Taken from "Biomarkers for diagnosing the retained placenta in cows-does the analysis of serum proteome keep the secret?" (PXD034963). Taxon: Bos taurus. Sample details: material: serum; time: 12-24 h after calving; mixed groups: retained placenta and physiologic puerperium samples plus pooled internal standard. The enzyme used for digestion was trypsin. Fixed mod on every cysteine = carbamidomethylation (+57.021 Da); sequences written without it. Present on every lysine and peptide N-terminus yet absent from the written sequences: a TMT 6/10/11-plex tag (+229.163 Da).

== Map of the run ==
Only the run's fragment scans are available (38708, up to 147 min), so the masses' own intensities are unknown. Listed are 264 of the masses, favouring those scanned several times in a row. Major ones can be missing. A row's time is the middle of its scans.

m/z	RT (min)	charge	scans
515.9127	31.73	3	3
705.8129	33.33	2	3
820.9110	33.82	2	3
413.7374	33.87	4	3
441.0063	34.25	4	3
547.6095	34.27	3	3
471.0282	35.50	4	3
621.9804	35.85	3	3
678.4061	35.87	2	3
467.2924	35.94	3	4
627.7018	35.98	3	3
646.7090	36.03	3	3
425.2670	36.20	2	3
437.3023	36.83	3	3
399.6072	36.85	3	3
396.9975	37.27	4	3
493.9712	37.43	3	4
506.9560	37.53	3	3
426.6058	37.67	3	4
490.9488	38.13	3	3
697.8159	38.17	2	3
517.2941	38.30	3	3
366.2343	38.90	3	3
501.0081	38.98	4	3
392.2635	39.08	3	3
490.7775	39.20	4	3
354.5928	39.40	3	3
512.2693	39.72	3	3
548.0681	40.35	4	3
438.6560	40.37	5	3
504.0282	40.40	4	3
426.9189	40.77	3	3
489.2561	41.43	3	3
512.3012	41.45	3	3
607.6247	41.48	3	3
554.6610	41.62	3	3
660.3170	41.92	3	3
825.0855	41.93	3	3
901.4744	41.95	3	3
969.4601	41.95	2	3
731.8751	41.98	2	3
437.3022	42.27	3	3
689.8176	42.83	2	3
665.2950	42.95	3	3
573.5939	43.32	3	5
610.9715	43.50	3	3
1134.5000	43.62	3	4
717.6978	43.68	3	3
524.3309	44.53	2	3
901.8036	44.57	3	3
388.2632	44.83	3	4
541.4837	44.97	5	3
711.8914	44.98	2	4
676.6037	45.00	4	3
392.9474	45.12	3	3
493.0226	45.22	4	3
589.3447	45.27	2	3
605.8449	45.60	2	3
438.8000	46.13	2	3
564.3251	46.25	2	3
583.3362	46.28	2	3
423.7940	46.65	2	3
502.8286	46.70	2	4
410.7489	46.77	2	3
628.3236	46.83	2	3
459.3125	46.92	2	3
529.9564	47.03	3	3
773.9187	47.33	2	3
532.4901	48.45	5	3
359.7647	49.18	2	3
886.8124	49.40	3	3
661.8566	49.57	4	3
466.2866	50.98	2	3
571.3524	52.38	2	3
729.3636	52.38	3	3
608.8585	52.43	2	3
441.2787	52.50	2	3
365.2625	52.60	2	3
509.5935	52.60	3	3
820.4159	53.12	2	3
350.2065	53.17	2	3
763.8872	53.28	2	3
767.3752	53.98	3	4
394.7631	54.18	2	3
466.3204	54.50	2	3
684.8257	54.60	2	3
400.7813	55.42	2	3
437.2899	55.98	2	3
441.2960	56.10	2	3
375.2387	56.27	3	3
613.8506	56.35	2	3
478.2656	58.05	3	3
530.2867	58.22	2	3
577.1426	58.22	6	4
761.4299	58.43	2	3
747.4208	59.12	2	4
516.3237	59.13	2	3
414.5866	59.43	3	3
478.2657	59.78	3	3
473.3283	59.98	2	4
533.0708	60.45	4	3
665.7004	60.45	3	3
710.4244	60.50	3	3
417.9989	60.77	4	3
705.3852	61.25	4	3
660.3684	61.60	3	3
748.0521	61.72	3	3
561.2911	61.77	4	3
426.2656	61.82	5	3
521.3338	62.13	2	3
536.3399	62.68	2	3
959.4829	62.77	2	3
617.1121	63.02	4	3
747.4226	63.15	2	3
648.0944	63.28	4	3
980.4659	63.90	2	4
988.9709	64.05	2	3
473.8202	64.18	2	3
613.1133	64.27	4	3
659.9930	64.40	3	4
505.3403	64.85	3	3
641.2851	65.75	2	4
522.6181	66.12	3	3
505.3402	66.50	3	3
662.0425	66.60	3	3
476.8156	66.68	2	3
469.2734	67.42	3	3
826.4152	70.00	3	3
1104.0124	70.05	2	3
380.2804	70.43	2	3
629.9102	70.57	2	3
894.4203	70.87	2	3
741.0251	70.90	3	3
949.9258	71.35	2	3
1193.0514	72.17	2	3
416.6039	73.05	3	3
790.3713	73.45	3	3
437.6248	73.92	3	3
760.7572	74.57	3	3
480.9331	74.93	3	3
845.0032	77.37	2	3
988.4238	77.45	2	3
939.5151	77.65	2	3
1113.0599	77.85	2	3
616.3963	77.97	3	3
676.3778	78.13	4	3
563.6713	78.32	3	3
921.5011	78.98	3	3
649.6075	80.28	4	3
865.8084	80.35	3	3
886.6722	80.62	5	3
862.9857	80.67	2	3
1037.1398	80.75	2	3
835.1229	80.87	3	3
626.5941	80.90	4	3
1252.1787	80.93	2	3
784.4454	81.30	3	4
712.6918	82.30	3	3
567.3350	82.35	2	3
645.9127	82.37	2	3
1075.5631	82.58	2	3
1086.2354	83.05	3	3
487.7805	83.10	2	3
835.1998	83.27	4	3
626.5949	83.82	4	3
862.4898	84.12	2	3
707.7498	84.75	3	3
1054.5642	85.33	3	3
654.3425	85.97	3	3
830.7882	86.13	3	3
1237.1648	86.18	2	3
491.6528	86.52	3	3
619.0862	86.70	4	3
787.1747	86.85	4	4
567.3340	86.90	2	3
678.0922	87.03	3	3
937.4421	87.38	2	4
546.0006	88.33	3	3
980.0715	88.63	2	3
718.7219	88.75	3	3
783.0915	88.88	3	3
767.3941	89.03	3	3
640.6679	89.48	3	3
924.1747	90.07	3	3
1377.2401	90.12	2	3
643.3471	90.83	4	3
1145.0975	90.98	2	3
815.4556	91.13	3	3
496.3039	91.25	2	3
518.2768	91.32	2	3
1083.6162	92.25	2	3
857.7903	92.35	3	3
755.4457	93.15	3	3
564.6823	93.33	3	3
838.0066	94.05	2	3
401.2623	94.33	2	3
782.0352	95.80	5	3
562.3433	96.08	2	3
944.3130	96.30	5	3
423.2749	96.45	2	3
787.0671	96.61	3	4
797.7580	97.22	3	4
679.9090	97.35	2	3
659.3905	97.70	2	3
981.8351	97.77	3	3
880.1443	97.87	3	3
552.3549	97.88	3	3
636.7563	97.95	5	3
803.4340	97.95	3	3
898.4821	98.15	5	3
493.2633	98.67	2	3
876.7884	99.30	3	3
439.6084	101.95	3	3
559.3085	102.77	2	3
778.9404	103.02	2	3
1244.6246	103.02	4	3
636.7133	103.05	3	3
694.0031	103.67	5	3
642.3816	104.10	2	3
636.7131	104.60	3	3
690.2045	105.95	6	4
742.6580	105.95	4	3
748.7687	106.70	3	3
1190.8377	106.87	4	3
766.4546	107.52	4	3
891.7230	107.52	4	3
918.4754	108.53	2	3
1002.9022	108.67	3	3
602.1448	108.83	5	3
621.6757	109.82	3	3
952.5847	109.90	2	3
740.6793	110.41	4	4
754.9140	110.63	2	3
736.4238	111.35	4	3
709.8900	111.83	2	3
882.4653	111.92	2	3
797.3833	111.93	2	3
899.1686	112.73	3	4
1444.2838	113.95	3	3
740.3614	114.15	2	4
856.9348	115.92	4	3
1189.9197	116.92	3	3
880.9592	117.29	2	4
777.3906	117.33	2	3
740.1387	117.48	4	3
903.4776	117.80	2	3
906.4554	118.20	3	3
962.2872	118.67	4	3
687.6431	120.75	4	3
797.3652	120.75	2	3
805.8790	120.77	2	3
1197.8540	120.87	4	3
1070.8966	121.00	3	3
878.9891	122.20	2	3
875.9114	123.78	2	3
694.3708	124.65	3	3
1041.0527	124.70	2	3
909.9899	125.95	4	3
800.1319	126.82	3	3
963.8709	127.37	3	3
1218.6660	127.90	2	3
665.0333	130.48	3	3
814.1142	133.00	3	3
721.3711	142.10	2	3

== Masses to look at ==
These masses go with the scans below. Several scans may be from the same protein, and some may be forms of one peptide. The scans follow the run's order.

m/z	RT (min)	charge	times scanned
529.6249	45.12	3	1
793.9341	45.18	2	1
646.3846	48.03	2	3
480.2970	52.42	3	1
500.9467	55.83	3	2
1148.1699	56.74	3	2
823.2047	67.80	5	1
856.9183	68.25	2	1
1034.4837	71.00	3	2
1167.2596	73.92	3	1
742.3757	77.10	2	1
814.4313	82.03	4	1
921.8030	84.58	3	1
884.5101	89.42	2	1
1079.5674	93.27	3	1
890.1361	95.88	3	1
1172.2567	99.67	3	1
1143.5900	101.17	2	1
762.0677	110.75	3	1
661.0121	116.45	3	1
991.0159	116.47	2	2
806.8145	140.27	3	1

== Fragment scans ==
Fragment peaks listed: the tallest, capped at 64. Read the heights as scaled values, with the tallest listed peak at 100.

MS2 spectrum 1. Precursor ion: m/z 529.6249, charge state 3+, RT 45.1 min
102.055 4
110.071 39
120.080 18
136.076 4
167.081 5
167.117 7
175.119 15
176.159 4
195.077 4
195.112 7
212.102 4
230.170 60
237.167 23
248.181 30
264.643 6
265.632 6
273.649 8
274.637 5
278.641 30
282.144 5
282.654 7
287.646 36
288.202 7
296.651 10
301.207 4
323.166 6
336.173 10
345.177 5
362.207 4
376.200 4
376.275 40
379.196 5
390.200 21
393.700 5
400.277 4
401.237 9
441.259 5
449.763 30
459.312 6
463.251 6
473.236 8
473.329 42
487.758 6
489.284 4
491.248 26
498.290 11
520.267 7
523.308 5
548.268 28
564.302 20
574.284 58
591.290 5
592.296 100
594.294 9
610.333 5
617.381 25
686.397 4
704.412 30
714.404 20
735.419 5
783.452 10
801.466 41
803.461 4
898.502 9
Peptide call: CTTPPPSSGPK
Estimated confidence: 99%
Other possibilities: none found
Protein: Plasminogen (PLG, P06868)
Fragment assignments: 592.296 (b3); 230.170 (intact tag); 574.284 (b3-18); 473.329 (y2); 801.466 (y6); 376.275 (y1); 704.412 (y5); 449.763 (y7^2); 491.248 (b2); 617.381 (y4); 237.167 (y2^2); 390.200 (b1); 564.302 (a3); 498.290 (y8^2); 783.452 (y6-18); 401.237 (y6^2); 473.236 (b2-18); 195.112 (internal-PP); 167.117 (internal-PP-28); 463.251 (a2); 282.144 (internal-PPS); 379.196 (internal-PPPS); 686.397 (y5-18); 362.207 (a1); 489.284 (y8-18^2)

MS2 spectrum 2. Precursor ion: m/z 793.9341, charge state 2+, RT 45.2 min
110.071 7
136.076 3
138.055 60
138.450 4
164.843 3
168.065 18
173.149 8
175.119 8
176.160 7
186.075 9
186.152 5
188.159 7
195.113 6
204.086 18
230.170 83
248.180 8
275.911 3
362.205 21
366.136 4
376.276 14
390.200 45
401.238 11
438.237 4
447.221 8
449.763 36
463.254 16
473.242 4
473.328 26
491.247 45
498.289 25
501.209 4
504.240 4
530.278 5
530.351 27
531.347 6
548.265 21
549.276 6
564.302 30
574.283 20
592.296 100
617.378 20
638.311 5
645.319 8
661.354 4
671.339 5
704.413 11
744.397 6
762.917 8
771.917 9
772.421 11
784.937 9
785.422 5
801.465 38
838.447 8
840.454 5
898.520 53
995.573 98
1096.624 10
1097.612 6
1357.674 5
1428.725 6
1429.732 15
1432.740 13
Same neutral mass as scan 1, at another charge and at about the same time. Shared peaks include that scan's y1, y2, y4, y5, y6, y6^2, y7^2 and y8^2.
Peptide call: CTTPPPSSGPK
Estimated confidence: 99%
Other possibilities: none found
Protein: Plasminogen (PLG, P06868)
Fragment assignments: 592.296 (b3); 995.573 (y8); 230.170 (intact tag); 898.520 (y7); 390.200 (b1); 491.247 (b2); 801.465 (y6); 449.763 (y7^2); 564.302 (a3); 530.351 (y3); 473.328 (y2); 498.289 (y8^2); 362.205 (a1); 617.378 (y4); 574.283 (b3-18); 463.254 (a2); 376.276 (y1); 401.238 (y6^2); 704.413 (y5); 1096.624 (y9); 195.113 (internal-PP); 671.339 (b4-18); 785.422 (precursor-17^2); 473.242 (b2-18)

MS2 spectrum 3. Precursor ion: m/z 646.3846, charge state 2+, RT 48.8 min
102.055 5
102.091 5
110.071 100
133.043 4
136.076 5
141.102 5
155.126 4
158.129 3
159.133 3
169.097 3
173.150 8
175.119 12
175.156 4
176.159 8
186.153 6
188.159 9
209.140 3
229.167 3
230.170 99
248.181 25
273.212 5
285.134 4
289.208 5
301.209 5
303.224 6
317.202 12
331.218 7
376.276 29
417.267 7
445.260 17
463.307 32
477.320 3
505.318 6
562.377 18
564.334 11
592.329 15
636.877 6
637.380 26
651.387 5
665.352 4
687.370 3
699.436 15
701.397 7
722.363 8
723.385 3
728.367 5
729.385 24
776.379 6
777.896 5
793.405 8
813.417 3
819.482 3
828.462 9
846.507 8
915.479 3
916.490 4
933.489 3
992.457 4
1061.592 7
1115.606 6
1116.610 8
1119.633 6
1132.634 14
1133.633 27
Peptide call: SQFHVSK picked at isotope +1
Estimated confidence: 99%
Other possibilities: none found
Protein: Serpin A3-8 (SERPINA3-8, A6QPQ2)
Fragment assignments: 110.071 (immonium H); 230.170 (intact tag); 463.307 (y2); 376.276 (y1); 637.380 (precursor-18^2+i); 729.385 (b4); 562.377 (y3); 445.260 (b2); 592.329 (b3); 699.436 (y4); 317.202 (b1); 564.334 (a3); 828.462 (b5); 846.507 (y5); 701.397 (a4); 417.267 (a2); 636.877 (precursor-18^2); 289.208 (a1); 916.490 (b6+i); 285.134 (internal-FH); 915.479 (b6)

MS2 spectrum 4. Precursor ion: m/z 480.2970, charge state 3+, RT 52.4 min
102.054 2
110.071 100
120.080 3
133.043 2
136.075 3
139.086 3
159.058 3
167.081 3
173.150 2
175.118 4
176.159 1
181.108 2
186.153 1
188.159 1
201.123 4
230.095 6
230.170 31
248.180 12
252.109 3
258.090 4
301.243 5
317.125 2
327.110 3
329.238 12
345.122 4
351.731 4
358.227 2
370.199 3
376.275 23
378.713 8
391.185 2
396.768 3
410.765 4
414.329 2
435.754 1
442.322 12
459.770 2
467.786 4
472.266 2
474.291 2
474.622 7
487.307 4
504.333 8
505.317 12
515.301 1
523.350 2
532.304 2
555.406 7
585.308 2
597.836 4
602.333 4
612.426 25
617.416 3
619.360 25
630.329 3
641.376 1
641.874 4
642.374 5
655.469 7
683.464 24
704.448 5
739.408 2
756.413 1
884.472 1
Peptide call: VILGAHNEK
Estimated confidence: 99%
Other possibilities: none found
Protein: Plasminogen (PLG, P06868)
Fragment assignments: 110.071 (immonium H); 230.170 (intact tag); 612.426 (b4); 619.360 (y3); 683.464 (b5); 376.275 (y1); 329.238 (b1); 505.317 (y2); 442.322 (b2); 378.713 (y4^2); 655.469 (a5); 555.406 (b3); 474.622 (precursor-17^3); 301.243 (a1); 487.307 (y2-18); 602.333 (y3-17); 467.786 (b7^2); 410.765 (b6^2); 252.109 (internal-HN); 370.199 (y4-17^2); 474.291 (precursor-18^3); 102.054 (immonium E); 414.329 (a2); 532.304 (b8^2); 756.413 (y4); 884.472 (y6)

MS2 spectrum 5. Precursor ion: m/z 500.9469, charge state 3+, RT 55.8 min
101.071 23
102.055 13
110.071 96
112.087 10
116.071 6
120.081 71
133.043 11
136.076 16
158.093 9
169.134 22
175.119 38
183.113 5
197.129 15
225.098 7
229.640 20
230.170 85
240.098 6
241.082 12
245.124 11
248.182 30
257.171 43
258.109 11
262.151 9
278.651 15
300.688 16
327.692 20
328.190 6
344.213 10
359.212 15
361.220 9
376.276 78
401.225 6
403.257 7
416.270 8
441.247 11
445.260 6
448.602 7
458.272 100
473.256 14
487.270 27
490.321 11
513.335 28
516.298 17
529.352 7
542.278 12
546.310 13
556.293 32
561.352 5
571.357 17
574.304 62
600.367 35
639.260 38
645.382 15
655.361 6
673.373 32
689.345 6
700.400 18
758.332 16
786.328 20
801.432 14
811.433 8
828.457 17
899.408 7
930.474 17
Peptide call: EQSVQEIPVSR
Estimated confidence: 99%
Other possibilities: none found
Protein: Plasminogen (PLG, P06868)
Fragment assignments: 458.272 (y4); 230.170 (intact tag); 574.304 (b3); 175.119 (y1); 556.293 (b3-18); 673.373 (b4); 487.270 (b2); 101.071 (immonium Q); 229.640 (y4^2); 700.400 (y6); 828.457 (y7); 571.357 (y5); 930.474 (b6); 359.212 (b1); 645.382 (a4); 801.432 (b5); 102.055 (immonium E); 546.310 (a3); 441.247 (y4-17); 245.124 (y2-17); 112.087 (immonium R-17); 262.151 (y2); 158.093 (y1-17); 361.220 (y3); 811.433 (y7-17); 655.361 (b4-18)

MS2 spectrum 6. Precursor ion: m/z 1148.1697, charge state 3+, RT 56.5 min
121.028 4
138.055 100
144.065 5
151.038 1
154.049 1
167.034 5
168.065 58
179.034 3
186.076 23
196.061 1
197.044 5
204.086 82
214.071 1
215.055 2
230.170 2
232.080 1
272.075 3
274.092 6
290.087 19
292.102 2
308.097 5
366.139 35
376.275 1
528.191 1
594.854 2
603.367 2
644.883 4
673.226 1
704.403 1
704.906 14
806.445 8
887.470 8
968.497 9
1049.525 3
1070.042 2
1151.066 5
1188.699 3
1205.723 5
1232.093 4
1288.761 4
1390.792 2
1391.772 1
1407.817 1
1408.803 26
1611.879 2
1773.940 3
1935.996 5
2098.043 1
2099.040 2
Peptide call: none found

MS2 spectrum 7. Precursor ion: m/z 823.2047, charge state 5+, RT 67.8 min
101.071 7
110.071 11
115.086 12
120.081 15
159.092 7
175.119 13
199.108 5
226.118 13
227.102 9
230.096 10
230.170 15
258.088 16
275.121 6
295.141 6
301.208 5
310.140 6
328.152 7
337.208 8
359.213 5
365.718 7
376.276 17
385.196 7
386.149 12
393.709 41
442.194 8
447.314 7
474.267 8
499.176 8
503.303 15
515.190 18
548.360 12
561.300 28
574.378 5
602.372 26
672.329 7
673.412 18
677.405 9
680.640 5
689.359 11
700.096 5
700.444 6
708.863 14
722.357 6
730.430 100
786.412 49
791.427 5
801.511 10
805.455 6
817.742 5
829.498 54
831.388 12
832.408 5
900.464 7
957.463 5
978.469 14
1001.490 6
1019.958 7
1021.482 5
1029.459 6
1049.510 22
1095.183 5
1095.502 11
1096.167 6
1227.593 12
Peptide call: ATTVAGVPCQEWAAQEPHHHSIFTPETNPQSGLER
Estimated confidence: 90%
Other possibilities: none found
Protein: a variant or close relative of Plasminogen (PLG, P06868)
Fragment assignments: 730.430 (b6); 829.498 (b7); 786.412 (y7); 393.709 (y7^2); 561.300 (y5); 602.372 (b4); 515.190 (internal-PCQE); 673.412 (b5); 258.088 (internal-PC); 120.081 (immonium F); 230.170 (intact tag); 503.303 (b3); 175.119 (y1); 226.118 (internal-PQ); 1227.593 (y11); 386.149 (internal-PCQ); 689.359 (y6); 110.071 (immonium H); 230.096 (internal-PC-28); 227.102 (internal-EP); 474.267 (y4); 442.194 (internal-PETN); 159.092 (immonium W); 328.152 (internal-TPE); 672.329 (y6-17); 101.071 (immonium Q); 385.196 (y7-17^2); 310.140 (internal-TPE-18); 199.108 (internal-TP); 574.378 (a4); 301.208 (b1)

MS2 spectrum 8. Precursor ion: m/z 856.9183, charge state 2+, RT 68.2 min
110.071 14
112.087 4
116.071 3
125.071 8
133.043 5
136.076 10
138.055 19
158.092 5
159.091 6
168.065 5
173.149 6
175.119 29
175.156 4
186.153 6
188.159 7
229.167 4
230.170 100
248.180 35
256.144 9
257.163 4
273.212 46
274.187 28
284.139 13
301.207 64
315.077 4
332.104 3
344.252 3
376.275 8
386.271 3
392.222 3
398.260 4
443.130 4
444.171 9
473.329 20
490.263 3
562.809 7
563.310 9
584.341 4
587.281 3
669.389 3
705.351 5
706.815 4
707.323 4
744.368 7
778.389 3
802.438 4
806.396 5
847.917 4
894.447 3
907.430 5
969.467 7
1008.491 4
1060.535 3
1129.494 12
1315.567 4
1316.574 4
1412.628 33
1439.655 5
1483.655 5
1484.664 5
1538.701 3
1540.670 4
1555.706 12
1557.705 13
Peptide call: APWCYTTNSEVR
Estimated confidence: 99%
Other possibilities: none found
Protein: Plasminogen (PLG, P06868)
Fragment assignments: 230.170 (intact tag); 301.207 (b1); 273.212 (a1); 1412.628 (y11); 175.119 (y1); 274.187 (y2); 284.139 (internal-PW); 1129.494 (y9); 136.076 (immonium Y); 444.171 (internal-PWC); 256.144 (internal-PW-28); 969.467 (y8); 744.368 (b4); 159.091 (immonium W); 158.092 (y1-17); 1439.655 (b10); 907.430 (b5); 806.396 (y7); 705.351 (y6); 133.043 (immonium C(cam)); 257.163 (y2-17); 706.815 (y11^2); 584.341 (b3); 1008.491 (b6); 1316.574 (y10+i); 847.917 (precursor-18^2); 112.087 (immonium R-17); 1315.567 (y10); 398.260 (b2); 587.281 (y5-17); 1538.701 (b11); 490.263 (y4)

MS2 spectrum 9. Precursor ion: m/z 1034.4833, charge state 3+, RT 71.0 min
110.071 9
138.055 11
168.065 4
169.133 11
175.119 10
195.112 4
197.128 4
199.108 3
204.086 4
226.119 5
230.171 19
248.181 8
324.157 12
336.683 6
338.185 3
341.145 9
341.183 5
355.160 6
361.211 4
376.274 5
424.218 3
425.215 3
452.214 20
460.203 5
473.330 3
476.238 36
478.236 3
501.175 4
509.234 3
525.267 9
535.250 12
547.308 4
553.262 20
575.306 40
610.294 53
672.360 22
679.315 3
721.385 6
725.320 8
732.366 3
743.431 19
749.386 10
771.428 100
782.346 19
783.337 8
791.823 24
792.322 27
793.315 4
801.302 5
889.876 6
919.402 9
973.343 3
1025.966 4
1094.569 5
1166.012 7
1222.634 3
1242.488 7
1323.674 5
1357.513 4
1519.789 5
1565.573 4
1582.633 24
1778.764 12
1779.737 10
Peptide call: MDVPVPPEQTPVPQDCYHGN(+0.98)GQSYR
Estimated confidence: 99%
Other possibilities: none found
Protein: Plasminogen (PLG, P06868)
Fragment assignments: 771.428 (b5); 610.294 (y5); 575.306 (b3); 476.238 (b2); 792.322 (y13^2+i); 791.823 (y13^2); 1582.633 (y13); 672.360 (b4); 553.262 (internal-PPEQT); 452.214 (internal-PPEQ); 230.171 (intact tag); 782.346 (y7); 743.431 (a5); 1778.764 (y15); 324.157 (internal-PPE); 169.133 (internal-VP-28); 175.119 (y1); 341.145 (internal-PQD); 919.402 (y8); 110.071 (immonium H); 725.320 (y6); 1242.488 (y10); 1166.012 (y20^2); 355.160 (internal-PEQ); 889.876 (y15^2); 1323.674 (b10); 226.119 (internal-PQ); 801.302 (internal-PQDCYH); 1519.789 (b12); 1094.569 (b8); 460.203 (y8^2); 547.308 (a3); 361.211 (b1); 501.175 (internal-PQDC); 195.112 (internal-PP); 1357.513 (y11); 197.128 (internal-VP); 338.185 (y2); 199.108 (internal-TP); 1222.634 (b9); 425.215 (y3)

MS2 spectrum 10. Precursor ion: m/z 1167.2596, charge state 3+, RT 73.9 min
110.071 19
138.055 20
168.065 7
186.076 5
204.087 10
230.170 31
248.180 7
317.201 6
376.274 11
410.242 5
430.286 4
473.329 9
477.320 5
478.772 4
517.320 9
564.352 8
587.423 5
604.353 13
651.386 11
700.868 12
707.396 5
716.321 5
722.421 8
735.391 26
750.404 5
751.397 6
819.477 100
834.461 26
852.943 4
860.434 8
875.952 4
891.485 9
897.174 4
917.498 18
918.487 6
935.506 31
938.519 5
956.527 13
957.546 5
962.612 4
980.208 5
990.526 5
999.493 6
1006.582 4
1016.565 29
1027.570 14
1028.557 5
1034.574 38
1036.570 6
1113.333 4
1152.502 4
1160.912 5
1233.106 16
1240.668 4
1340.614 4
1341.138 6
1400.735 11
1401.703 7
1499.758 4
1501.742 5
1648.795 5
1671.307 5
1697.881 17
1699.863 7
Peptide call: KLFDYCDVPQCESSFDCGKPK picked at isotope +3
Estimated confidence: 70%
Other possibilities: KLFDYCDVPQ(+0.98)CESSFDCGKPK picked at isotope +2 5%; none of these 25%
A deamidated peptide is hard to tell from a heavier isotope of the unmodified one.
Protein: a variant or close relative of Plasminogen (PLG, P06868), if the peptide is right
Fragment assignments (first sequence): 230.170 (intact tag); 700.868 (b7^2); 376.274 (y1); 1400.735 (b7); 473.329 (y2); 999.493 (y13^2); 750.404 (b8^2); 587.423 (b1); 962.612 (b4)

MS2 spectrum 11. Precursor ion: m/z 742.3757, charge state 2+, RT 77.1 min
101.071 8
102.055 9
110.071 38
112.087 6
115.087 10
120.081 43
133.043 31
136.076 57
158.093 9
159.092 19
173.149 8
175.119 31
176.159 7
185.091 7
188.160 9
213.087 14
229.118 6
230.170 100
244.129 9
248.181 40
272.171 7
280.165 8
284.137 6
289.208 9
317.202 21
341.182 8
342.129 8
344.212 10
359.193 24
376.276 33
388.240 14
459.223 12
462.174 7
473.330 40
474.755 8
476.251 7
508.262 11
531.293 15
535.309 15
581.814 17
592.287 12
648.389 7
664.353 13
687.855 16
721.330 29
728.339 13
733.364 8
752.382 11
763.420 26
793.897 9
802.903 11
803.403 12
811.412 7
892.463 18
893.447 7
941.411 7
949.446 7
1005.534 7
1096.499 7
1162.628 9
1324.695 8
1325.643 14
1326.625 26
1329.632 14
Peptide call: SAFIDELCGSR
Estimated confidence: 99%
Other possibilities: none found
Protein: Extracellular matrix protein 1 (ECM1, A0ABI0P3X9)
Fragment assignments: 230.170 (intact tag); 120.081 (immonium F); 175.119 (y1); 133.043 (immonium C(cam)); 721.330 (y6); 763.420 (b5); 317.202 (b1); 892.463 (b6); 535.309 (b3); 388.240 (b2); 592.287 (y5); 158.093 (y1-17); 289.208 (a1); 102.055 (immonium E); 733.364 (precursor-18^2); 648.389 (b4); 462.174 (y4-17); 949.446 (y8); 112.087 (immonium R-17)

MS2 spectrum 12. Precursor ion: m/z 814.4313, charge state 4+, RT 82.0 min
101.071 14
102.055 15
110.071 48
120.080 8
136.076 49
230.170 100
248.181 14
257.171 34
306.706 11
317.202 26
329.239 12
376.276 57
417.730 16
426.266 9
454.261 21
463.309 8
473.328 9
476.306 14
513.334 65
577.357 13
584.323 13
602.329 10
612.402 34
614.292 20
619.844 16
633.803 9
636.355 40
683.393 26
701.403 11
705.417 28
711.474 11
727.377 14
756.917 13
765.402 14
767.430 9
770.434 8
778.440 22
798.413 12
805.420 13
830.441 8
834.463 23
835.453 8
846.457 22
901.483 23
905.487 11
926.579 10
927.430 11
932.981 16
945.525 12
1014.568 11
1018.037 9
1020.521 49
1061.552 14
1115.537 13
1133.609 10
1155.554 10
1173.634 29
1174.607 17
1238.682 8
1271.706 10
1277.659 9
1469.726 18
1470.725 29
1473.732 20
Peptide call: VFTQEADLSGITDDHELEVSQVVHK
Estimated confidence: 99%
Other possibilities: none found
Protein: Serpin A3-8 (SERPINA3-8, A6QPQ2)
Fragment assignments: 230.170 (intact tag); 513.334 (y2); 376.276 (y1); 1020.521 (b7); 110.071 (immonium H); 612.402 (y3); 257.171 (y2^2); 705.417 (b4); 834.463 (b5); 932.981 (y14^2); 102.055 (immonium E); 101.071 (immonium Q); 476.306 (b2); 1061.552 (y17^2); 577.357 (b3); 1115.537 (b18^2); 329.239 (b1); 306.706 (y3^2); 711.474 (y4); 905.487 (b6); 1133.609 (b8); 767.430 (y11^2); 1277.659 (b10); 1018.037 (y16^2); 120.080 (immonium F)

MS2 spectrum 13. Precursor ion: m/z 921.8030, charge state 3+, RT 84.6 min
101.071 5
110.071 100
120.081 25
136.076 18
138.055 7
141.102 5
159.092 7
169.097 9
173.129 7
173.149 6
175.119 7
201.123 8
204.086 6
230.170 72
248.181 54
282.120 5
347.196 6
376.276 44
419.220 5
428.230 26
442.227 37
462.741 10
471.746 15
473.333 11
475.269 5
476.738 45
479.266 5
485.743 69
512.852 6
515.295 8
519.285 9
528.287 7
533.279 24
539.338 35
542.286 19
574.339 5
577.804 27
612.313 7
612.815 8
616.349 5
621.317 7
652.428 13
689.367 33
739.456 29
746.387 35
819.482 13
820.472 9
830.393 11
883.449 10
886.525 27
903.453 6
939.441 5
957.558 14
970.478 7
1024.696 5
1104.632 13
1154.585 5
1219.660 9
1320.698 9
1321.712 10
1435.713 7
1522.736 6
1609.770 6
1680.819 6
Peptide call: GTSVDGHSLASSN(+0.98)TDFAFSLYK
Estimated confidence: 95%
Other possibilities: none found
Protein: Serpin A3-8 (SERPINA3-8, A6QPQ2)
Fragment assignments: 110.071 (immonium H); 230.170 (intact tag); 485.743 (b8^2); 476.738 (b8-18^2); 376.276 (y1); 442.227 (b7^2); 746.387 (b6); 539.338 (y2); 689.367 (b5); 739.456 (y4); 886.525 (y5); 577.804 (b10^2); 120.081 (immonium F); 533.279 (b9-18^2); 542.286 (b9^2); 136.076 (immonium Y); 957.558 (y6); 1104.632 (y7); 652.428 (y3); 830.393 (b15^2); 883.449 (b7); 1321.712 (y9+i); 1320.698 (y9); 1219.660 (y8); 612.815 (b11-18^2+i); 201.123 (internal-SL); 1435.713 (y10); 612.313 (b11-18^2); 621.317 (b11^2); 970.478 (b8); 173.129 (internal-SL-28); 1680.819 (y13); 1609.770 (y12); 1154.585 (b10); 282.120 (internal-GHS); 574.339 (b4); 939.441 (b17^2); 475.269 (b3)

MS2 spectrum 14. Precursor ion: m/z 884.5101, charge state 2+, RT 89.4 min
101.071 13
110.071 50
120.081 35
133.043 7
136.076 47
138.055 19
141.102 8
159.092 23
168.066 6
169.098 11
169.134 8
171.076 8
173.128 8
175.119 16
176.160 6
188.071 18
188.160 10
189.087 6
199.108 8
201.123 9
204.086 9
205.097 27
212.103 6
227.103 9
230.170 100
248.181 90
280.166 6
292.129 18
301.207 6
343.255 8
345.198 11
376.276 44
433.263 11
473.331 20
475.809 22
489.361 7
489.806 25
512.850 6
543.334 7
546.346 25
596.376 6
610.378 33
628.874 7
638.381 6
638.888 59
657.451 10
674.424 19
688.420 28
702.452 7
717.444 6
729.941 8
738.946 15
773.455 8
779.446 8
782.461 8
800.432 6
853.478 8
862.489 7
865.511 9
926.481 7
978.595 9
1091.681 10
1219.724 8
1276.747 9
Peptide call: DKYILQGVTSW
Estimated confidence: 99%
Other possibilities: none found
Protein: Plasminogen (PLG, P06868)
Fragment assignments: 230.170 (intact tag); 638.888 (b7^2); 136.076 (immonium Y); 610.378 (b6^2); 688.420 (b8^2); 205.097 (y1); 546.346 (b5^2); 159.092 (immonium W); 292.129 (y2); 738.946 (b9^2); 101.071 (immonium Q); 345.198 (b1); 1091.681 (b5); 865.511 (b3); 978.595 (b4); 1276.747 (b7); 729.941 (b9-18^2); 773.455 (b10-18^2); 1219.724 (b6); 782.461 (b10^2); 702.452 (b2)

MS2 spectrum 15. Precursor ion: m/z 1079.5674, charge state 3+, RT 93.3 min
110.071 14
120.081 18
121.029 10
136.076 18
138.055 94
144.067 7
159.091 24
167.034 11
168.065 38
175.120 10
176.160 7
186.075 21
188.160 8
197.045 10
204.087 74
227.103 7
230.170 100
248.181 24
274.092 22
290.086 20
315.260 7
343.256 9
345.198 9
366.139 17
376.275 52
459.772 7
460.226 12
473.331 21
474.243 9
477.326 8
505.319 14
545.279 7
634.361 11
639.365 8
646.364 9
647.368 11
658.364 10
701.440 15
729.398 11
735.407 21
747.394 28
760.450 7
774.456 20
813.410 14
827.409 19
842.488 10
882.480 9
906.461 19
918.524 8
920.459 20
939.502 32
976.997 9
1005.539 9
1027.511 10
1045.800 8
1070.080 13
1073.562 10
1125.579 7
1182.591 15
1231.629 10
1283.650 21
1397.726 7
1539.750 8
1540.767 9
Peptide call: EDALALYTSEAFSTNFKDPETAK picked at isotope +1
Estimated confidence: 70%
Other possibilities: EDALALYTSEAFSTN(+0.98)FKDPETAK 15%; none of these 15%
A deamidated peptide is hard to tell from a heavier isotope of the unmodified one.
Protein: Serpin A3-8 (SERPINA3-8, A6QPQ2)
Fragment assignments (first sequence): 230.170 (intact tag); 376.275 (y1); 774.456 (y5); 136.076 (immonium Y); 120.081 (immonium F); 729.398 (b5); 658.364 (b4); 1073.562 (precursor-17^3); 842.488 (b6); 1231.629 (b18^2); 1005.539 (b7); 474.243 (b2); 1540.767 (b12); 545.279 (b3)

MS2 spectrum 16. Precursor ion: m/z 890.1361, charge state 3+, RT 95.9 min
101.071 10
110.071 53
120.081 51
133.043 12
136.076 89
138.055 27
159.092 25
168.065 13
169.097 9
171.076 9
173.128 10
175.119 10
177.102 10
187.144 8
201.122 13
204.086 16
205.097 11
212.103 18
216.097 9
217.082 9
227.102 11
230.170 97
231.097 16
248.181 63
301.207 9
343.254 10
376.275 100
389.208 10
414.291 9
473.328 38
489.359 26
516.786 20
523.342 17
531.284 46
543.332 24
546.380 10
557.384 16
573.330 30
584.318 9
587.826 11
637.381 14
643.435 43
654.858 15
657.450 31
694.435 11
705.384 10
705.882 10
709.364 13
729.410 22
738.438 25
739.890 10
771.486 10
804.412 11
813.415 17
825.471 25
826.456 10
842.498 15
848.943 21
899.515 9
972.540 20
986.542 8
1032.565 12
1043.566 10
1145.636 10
Peptide call: FREDALALYTSEAFSTNFK
Estimated confidence: 99%
Other possibilities: none found
Protein: Serpin A3-8 (SERPINA3-8, A6QPQ2)
Fragment assignments: 376.275 (y1); 230.170 (intact tag); 136.076 (immonium Y); 120.081 (immonium F); 573.330 (b8^2); 825.471 (y5); 738.438 (y4); 848.943 (b13^2); 516.786 (b7^2); 972.540 (y6); 523.342 (y2); 813.415 (b12^2); 654.858 (b9^2); 637.381 (y3); 1032.565 (b7); 804.412 (b12-18^2); 1145.636 (b8); 705.882 (b10^2+i); 1043.566 (y7); 705.384 (b10^2); 739.890 (b11-18^2); 389.208 (b4^2)

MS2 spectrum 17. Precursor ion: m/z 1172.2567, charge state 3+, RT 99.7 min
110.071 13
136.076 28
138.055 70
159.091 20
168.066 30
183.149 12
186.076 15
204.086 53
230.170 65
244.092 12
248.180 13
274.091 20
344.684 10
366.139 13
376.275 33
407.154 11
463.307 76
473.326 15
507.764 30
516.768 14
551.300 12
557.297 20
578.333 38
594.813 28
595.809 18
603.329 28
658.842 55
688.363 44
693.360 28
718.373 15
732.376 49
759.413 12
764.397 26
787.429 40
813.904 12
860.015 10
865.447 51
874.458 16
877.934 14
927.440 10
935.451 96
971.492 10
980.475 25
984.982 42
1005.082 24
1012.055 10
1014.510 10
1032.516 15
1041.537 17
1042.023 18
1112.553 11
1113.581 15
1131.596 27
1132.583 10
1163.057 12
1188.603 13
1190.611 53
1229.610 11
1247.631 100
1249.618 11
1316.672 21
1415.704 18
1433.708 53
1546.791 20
Peptide call: FSSHVSGTVGQFYQDVLWGPLDTADDSK
Estimated confidence: 75%
Other possibilities: none of these 25%
Fragment assignments: 1247.631 (y10); 935.451 (b15^2); 463.307 (y2); 230.170 (intact tag); 658.842 (b11^2); 1433.708 (y11); 1190.611 (y9); 865.447 (y6); 732.376 (b12^2); 688.363 (b4); 984.982 (b16^2); 787.429 (b5); 578.333 (y3); 376.275 (y1); 507.764 (b8-18^2); 136.076 (immonium Y); 693.360 (y4); 594.813 (b10^2); 1131.596 (b9); 764.397 (y5); 980.475 (y7); 1316.672 (b11); 159.091 (immonium W); 557.297 (b9-18^2); 1546.791 (y12); 1415.704 (y11-18); 595.809 (y9^2); 1041.537 (b17^2); 874.458 (b6); 1113.581 (b9-18); 516.768 (b8^2); 877.934 (b14^2); 110.071 (immonium H); 551.300 (b3); 244.092 (internal-QD); 813.904 (b13^2); 1229.610 (y10-18); 407.154 (internal-YQD); 344.684 (b4^2); 1014.510 (b8-18)

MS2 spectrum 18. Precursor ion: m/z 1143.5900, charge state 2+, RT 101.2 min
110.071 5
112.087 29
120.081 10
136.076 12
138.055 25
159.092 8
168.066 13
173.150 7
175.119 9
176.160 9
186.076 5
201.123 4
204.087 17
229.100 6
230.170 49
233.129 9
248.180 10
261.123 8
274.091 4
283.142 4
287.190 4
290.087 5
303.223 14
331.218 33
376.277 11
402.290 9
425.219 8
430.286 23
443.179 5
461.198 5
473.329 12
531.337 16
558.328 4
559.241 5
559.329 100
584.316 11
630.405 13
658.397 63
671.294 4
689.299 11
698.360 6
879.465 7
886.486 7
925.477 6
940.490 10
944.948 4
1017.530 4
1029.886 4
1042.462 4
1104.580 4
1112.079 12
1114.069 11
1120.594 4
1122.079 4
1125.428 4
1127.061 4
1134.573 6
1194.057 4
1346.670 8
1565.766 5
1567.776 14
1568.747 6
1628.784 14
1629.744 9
Peptide call: TVEVPMMSIGDLVTPYFR picked at isotope +2
Estimated confidence: 75%
Other possibilities: none of these 25%
Protein: Serpin A3-8 (SERPINA3-8, A6QPQ2), if the peptide is right
Fragment assignments: 559.329 (b3); 658.397 (b4); 230.170 (intact tag); 331.218 (b1); 112.087 (immonium R-17); 430.286 (b2); 531.337 (a3); 303.223 (a1); 630.405 (a4); 136.076 (immonium Y); 120.081 (immonium F); 175.119 (y1); 402.290 (a2); 886.486 (b6); 1017.530 (b7)

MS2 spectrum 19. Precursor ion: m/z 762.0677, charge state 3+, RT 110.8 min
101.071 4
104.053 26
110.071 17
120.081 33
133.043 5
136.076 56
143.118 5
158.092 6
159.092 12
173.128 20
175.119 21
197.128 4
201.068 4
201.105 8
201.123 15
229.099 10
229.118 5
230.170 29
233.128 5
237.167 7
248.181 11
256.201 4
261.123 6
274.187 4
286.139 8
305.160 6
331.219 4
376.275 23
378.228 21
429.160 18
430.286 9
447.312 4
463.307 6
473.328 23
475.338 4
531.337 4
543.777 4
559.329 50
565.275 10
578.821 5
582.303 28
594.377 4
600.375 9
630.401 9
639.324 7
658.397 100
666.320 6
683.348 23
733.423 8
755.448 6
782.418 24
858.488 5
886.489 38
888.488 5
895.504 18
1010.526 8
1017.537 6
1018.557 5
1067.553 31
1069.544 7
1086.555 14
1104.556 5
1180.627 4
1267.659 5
Peptide call: TVEVPMMSIGDLVTPYFR
Estimated confidence: 99%
Other possibilities: none found
Protein: Serpin A3-8 (SERPINA3-8, A6QPQ2)
Fragment assignments: 658.397 (b4); 136.076 (immonium Y); 559.329 (b3); 886.489 (b6); 120.081 (immonium F); 1067.553 (y9); 230.170 (intact tag); 582.303 (y4); 104.053 (immonium M); 782.418 (y6); 683.348 (y5); 175.119 (y1); 173.128 (internal-SI-28); 895.504 (y7); 201.123 (internal-SI); 1086.555 (b8-18); 229.099 (internal-PM); 565.275 (y4-17); 430.286 (b2); 630.401 (a4); 201.105 (internal-PM-28); 1010.526 (y8); 286.139 (internal-IGD); 1017.537 (b7); 666.320 (y5-17); 261.123 (internal-PY); 305.160 (y2-17); 755.448 (b5); 158.092 (y1-17); 233.128 (internal-PY-28); 1267.659 (y11); 229.118 (internal-VE); 1104.556 (b8); 531.337 (a3); 1180.627 (y10); 197.128 (internal-VP); 331.219 (b1)

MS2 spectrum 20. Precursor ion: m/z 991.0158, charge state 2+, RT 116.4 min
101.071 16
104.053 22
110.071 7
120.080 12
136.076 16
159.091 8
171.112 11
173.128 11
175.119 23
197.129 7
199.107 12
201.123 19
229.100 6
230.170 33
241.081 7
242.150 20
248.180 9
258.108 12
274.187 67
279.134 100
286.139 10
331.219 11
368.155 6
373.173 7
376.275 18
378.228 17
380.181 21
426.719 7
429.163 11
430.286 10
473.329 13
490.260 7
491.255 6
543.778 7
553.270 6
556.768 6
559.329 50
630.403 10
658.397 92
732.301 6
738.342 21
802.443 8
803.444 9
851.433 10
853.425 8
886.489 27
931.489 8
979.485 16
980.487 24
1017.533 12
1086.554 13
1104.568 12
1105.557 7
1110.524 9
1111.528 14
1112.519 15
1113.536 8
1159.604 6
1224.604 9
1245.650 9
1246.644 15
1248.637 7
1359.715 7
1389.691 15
Compared with scan 19, the neutral mass is about 303.16 Da lighter. Shared peaks include that scan's b1, b2, b3, b4, b6, b7 and b8. Moved by the same mass: scan 19's y4 to 279.134 (y2 here), y5 to 380.181 (y3 here).
Peptide call: TVEVPMMSIGDLVTPY
Estimated confidence: 99%
Other possibilities: none found
Protein: Serpin A3-8 (SERPINA3-8, A6QPQ2)
Fragment assignments: 279.134 (y2); 658.397 (b4); 559.329 (b3); 230.170 (intact tag); 886.489 (b6); 104.053 (immonium M); 380.181 (y3); 136.076 (immonium Y); 1389.691 (b11); 1086.554 (b8-18); 1104.568 (b8); 1017.533 (b7); 331.219 (b1); 286.139 (internal-IGD); 630.403 (a4); 430.286 (b2); 373.173 (internal-SIGD)

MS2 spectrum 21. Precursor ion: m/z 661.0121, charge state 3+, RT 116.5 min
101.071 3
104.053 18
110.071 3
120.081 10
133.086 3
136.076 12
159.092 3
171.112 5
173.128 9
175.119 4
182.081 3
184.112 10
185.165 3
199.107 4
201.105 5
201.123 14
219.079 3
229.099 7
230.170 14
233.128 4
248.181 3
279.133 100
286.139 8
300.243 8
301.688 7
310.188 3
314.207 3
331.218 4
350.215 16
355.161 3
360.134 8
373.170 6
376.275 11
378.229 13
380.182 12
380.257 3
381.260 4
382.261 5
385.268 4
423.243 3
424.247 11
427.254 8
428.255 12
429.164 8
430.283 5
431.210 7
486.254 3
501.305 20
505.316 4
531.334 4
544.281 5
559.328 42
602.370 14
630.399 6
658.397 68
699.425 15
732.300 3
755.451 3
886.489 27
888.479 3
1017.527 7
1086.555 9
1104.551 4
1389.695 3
Same neutral mass as scan 20, at another charge and at about the same time. Shared peaks include scan 20's b2, b3, b4, b6, b7, b11, y2 and y3.
Peptide call: TVEVPMMSIGDLVTPY
Estimated confidence: 99%
Other possibilities: none found
Protein: Serpin A3-8 (SERPINA3-8, A6QPQ2)
Fragment assignments: 279.133 (y2); 658.397 (b4); 559.328 (b3); 886.489 (b6); 104.053 (immonium M); 230.170 (intact tag); 201.123 (internal-SI); 380.182 (y3); 136.076 (immonium Y); 1086.555 (b8-18); 173.128 (internal-SI-28); 286.139 (internal-IGD); 1017.527 (b7); 229.099 (internal-PM); 630.399 (a4); 373.170 (internal-SIGD); 171.112 (internal-IG); 201.105 (internal-PM-28); 430.283 (b2); 531.334 (a3); 331.218 (b1); 199.107 (internal-TP); 182.081 (y1); 219.079 (internal-MS); 1389.695 (b11); 755.451 (b5); 314.207 (internal-LVT)

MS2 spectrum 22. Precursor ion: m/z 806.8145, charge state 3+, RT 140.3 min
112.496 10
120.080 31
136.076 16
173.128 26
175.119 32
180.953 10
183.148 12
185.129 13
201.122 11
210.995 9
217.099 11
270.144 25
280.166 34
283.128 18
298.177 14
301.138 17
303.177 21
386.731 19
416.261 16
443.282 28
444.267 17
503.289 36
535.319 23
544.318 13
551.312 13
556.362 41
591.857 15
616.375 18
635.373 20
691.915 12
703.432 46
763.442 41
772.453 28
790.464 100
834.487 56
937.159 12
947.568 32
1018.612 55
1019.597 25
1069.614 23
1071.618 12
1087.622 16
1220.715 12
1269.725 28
Peptide call: NVIFSPLSISIALAFLSLGAR
Estimated confidence: 99%
Other possibilities: none found
Protein: Serpin A3-8 (SERPINA3-8, A6QPQ2)
Fragment assignments: 790.464 (b5); 834.487 (y8); 1018.612 (y10); 703.432 (b4); 556.362 (b3); 763.442 (y7); 503.289 (y5); 280.166 (internal-SPL-18); 175.119 (y1); 947.568 (y9); 120.080 (immonium F); 1269.725 (b10-18); 772.453 (b5-18); 443.282 (b2); 173.128 (internal-LS-28); 1069.614 (b8-18); 303.177 (y3); 616.375 (y6); 416.261 (y4); 1087.622 (b8); 298.177 (internal-SPL); 185.129 (internal-IA); 201.122 (internal-LS)

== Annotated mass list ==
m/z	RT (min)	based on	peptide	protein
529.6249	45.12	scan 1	CTTPPPSSGPK	PLG
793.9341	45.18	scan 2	CTTPPPSSGPK	PLG
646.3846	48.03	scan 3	SQFHVSK picked at isotope +1	SERPINA3-8
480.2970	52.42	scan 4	VILGAHNEK	PLG
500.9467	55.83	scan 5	EQSVQEIPVSR	PLG
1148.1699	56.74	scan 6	unlabelled	-
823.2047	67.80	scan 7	ATTVAGVPCQEWAAQEPHHHSIFTPETNPQSGLER	a variant or close relative of PLG
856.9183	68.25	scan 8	APWCYTTNSEVR	PLG
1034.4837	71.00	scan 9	MDVPVPPEQTPVPQDCYHGN(+0.98)GQSYR	PLG
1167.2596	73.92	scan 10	KLFDYCDVPQCESSFDCGKPK picked at isotope +3 (uncertain)	a variant or close relative of PLG, if the peptide is right
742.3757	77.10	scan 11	SAFIDELCGSR	ECM1
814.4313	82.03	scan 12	VFTQEADLSGITDDHELEVSQVVHK	SERPINA3-8
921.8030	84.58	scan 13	GTSVDGHSLASSN(+0.98)TDFAFSLYK	SERPINA3-8
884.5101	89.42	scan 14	DKYILQGVTSW	PLG
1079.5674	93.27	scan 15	EDALALYTSEAFSTNFKDPETAK picked at isotope +1 (uncertain)	SERPINA3-8
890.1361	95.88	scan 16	FREDALALYTSEAFSTNFK	SERPINA3-8
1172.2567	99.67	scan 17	FSSHVSGTVGQFYQDVLWGPLDTADDSK (uncertain)	-
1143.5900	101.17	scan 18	TVEVPMMSIGDLVTPYFR picked at isotope +2 (uncertain)	SERPINA3-8, if the peptide is right
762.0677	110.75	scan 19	TVEVPMMSIGDLVTPYFR	SERPINA3-8
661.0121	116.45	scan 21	TVEVPMMSIGDLVTPY	SERPINA3-8
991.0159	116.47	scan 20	TVEVPMMSIGDLVTPY	SERPINA3-8
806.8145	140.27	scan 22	NVIFSPLSISIALAFLSLGAR	SERPINA3-8

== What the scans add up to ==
- Scans 1, 2, 4, 5, 7, 8, 9 and 14: 7 peptides of Plasminogen (PLG, P06868) or of its close relatives. Scan 10 may belong here too.
- Scans 3, 12, 13, 15, 16, 19, 20, 21 and 22: 8 peptides of Serpin A3-8 (SERPINA3-8, A6QPQ2). These scans cover residues 38-59, 69-89, 150-174, 226-232, 235-252 and 333-357 of its 418 residues. Scan 18 may belong here too.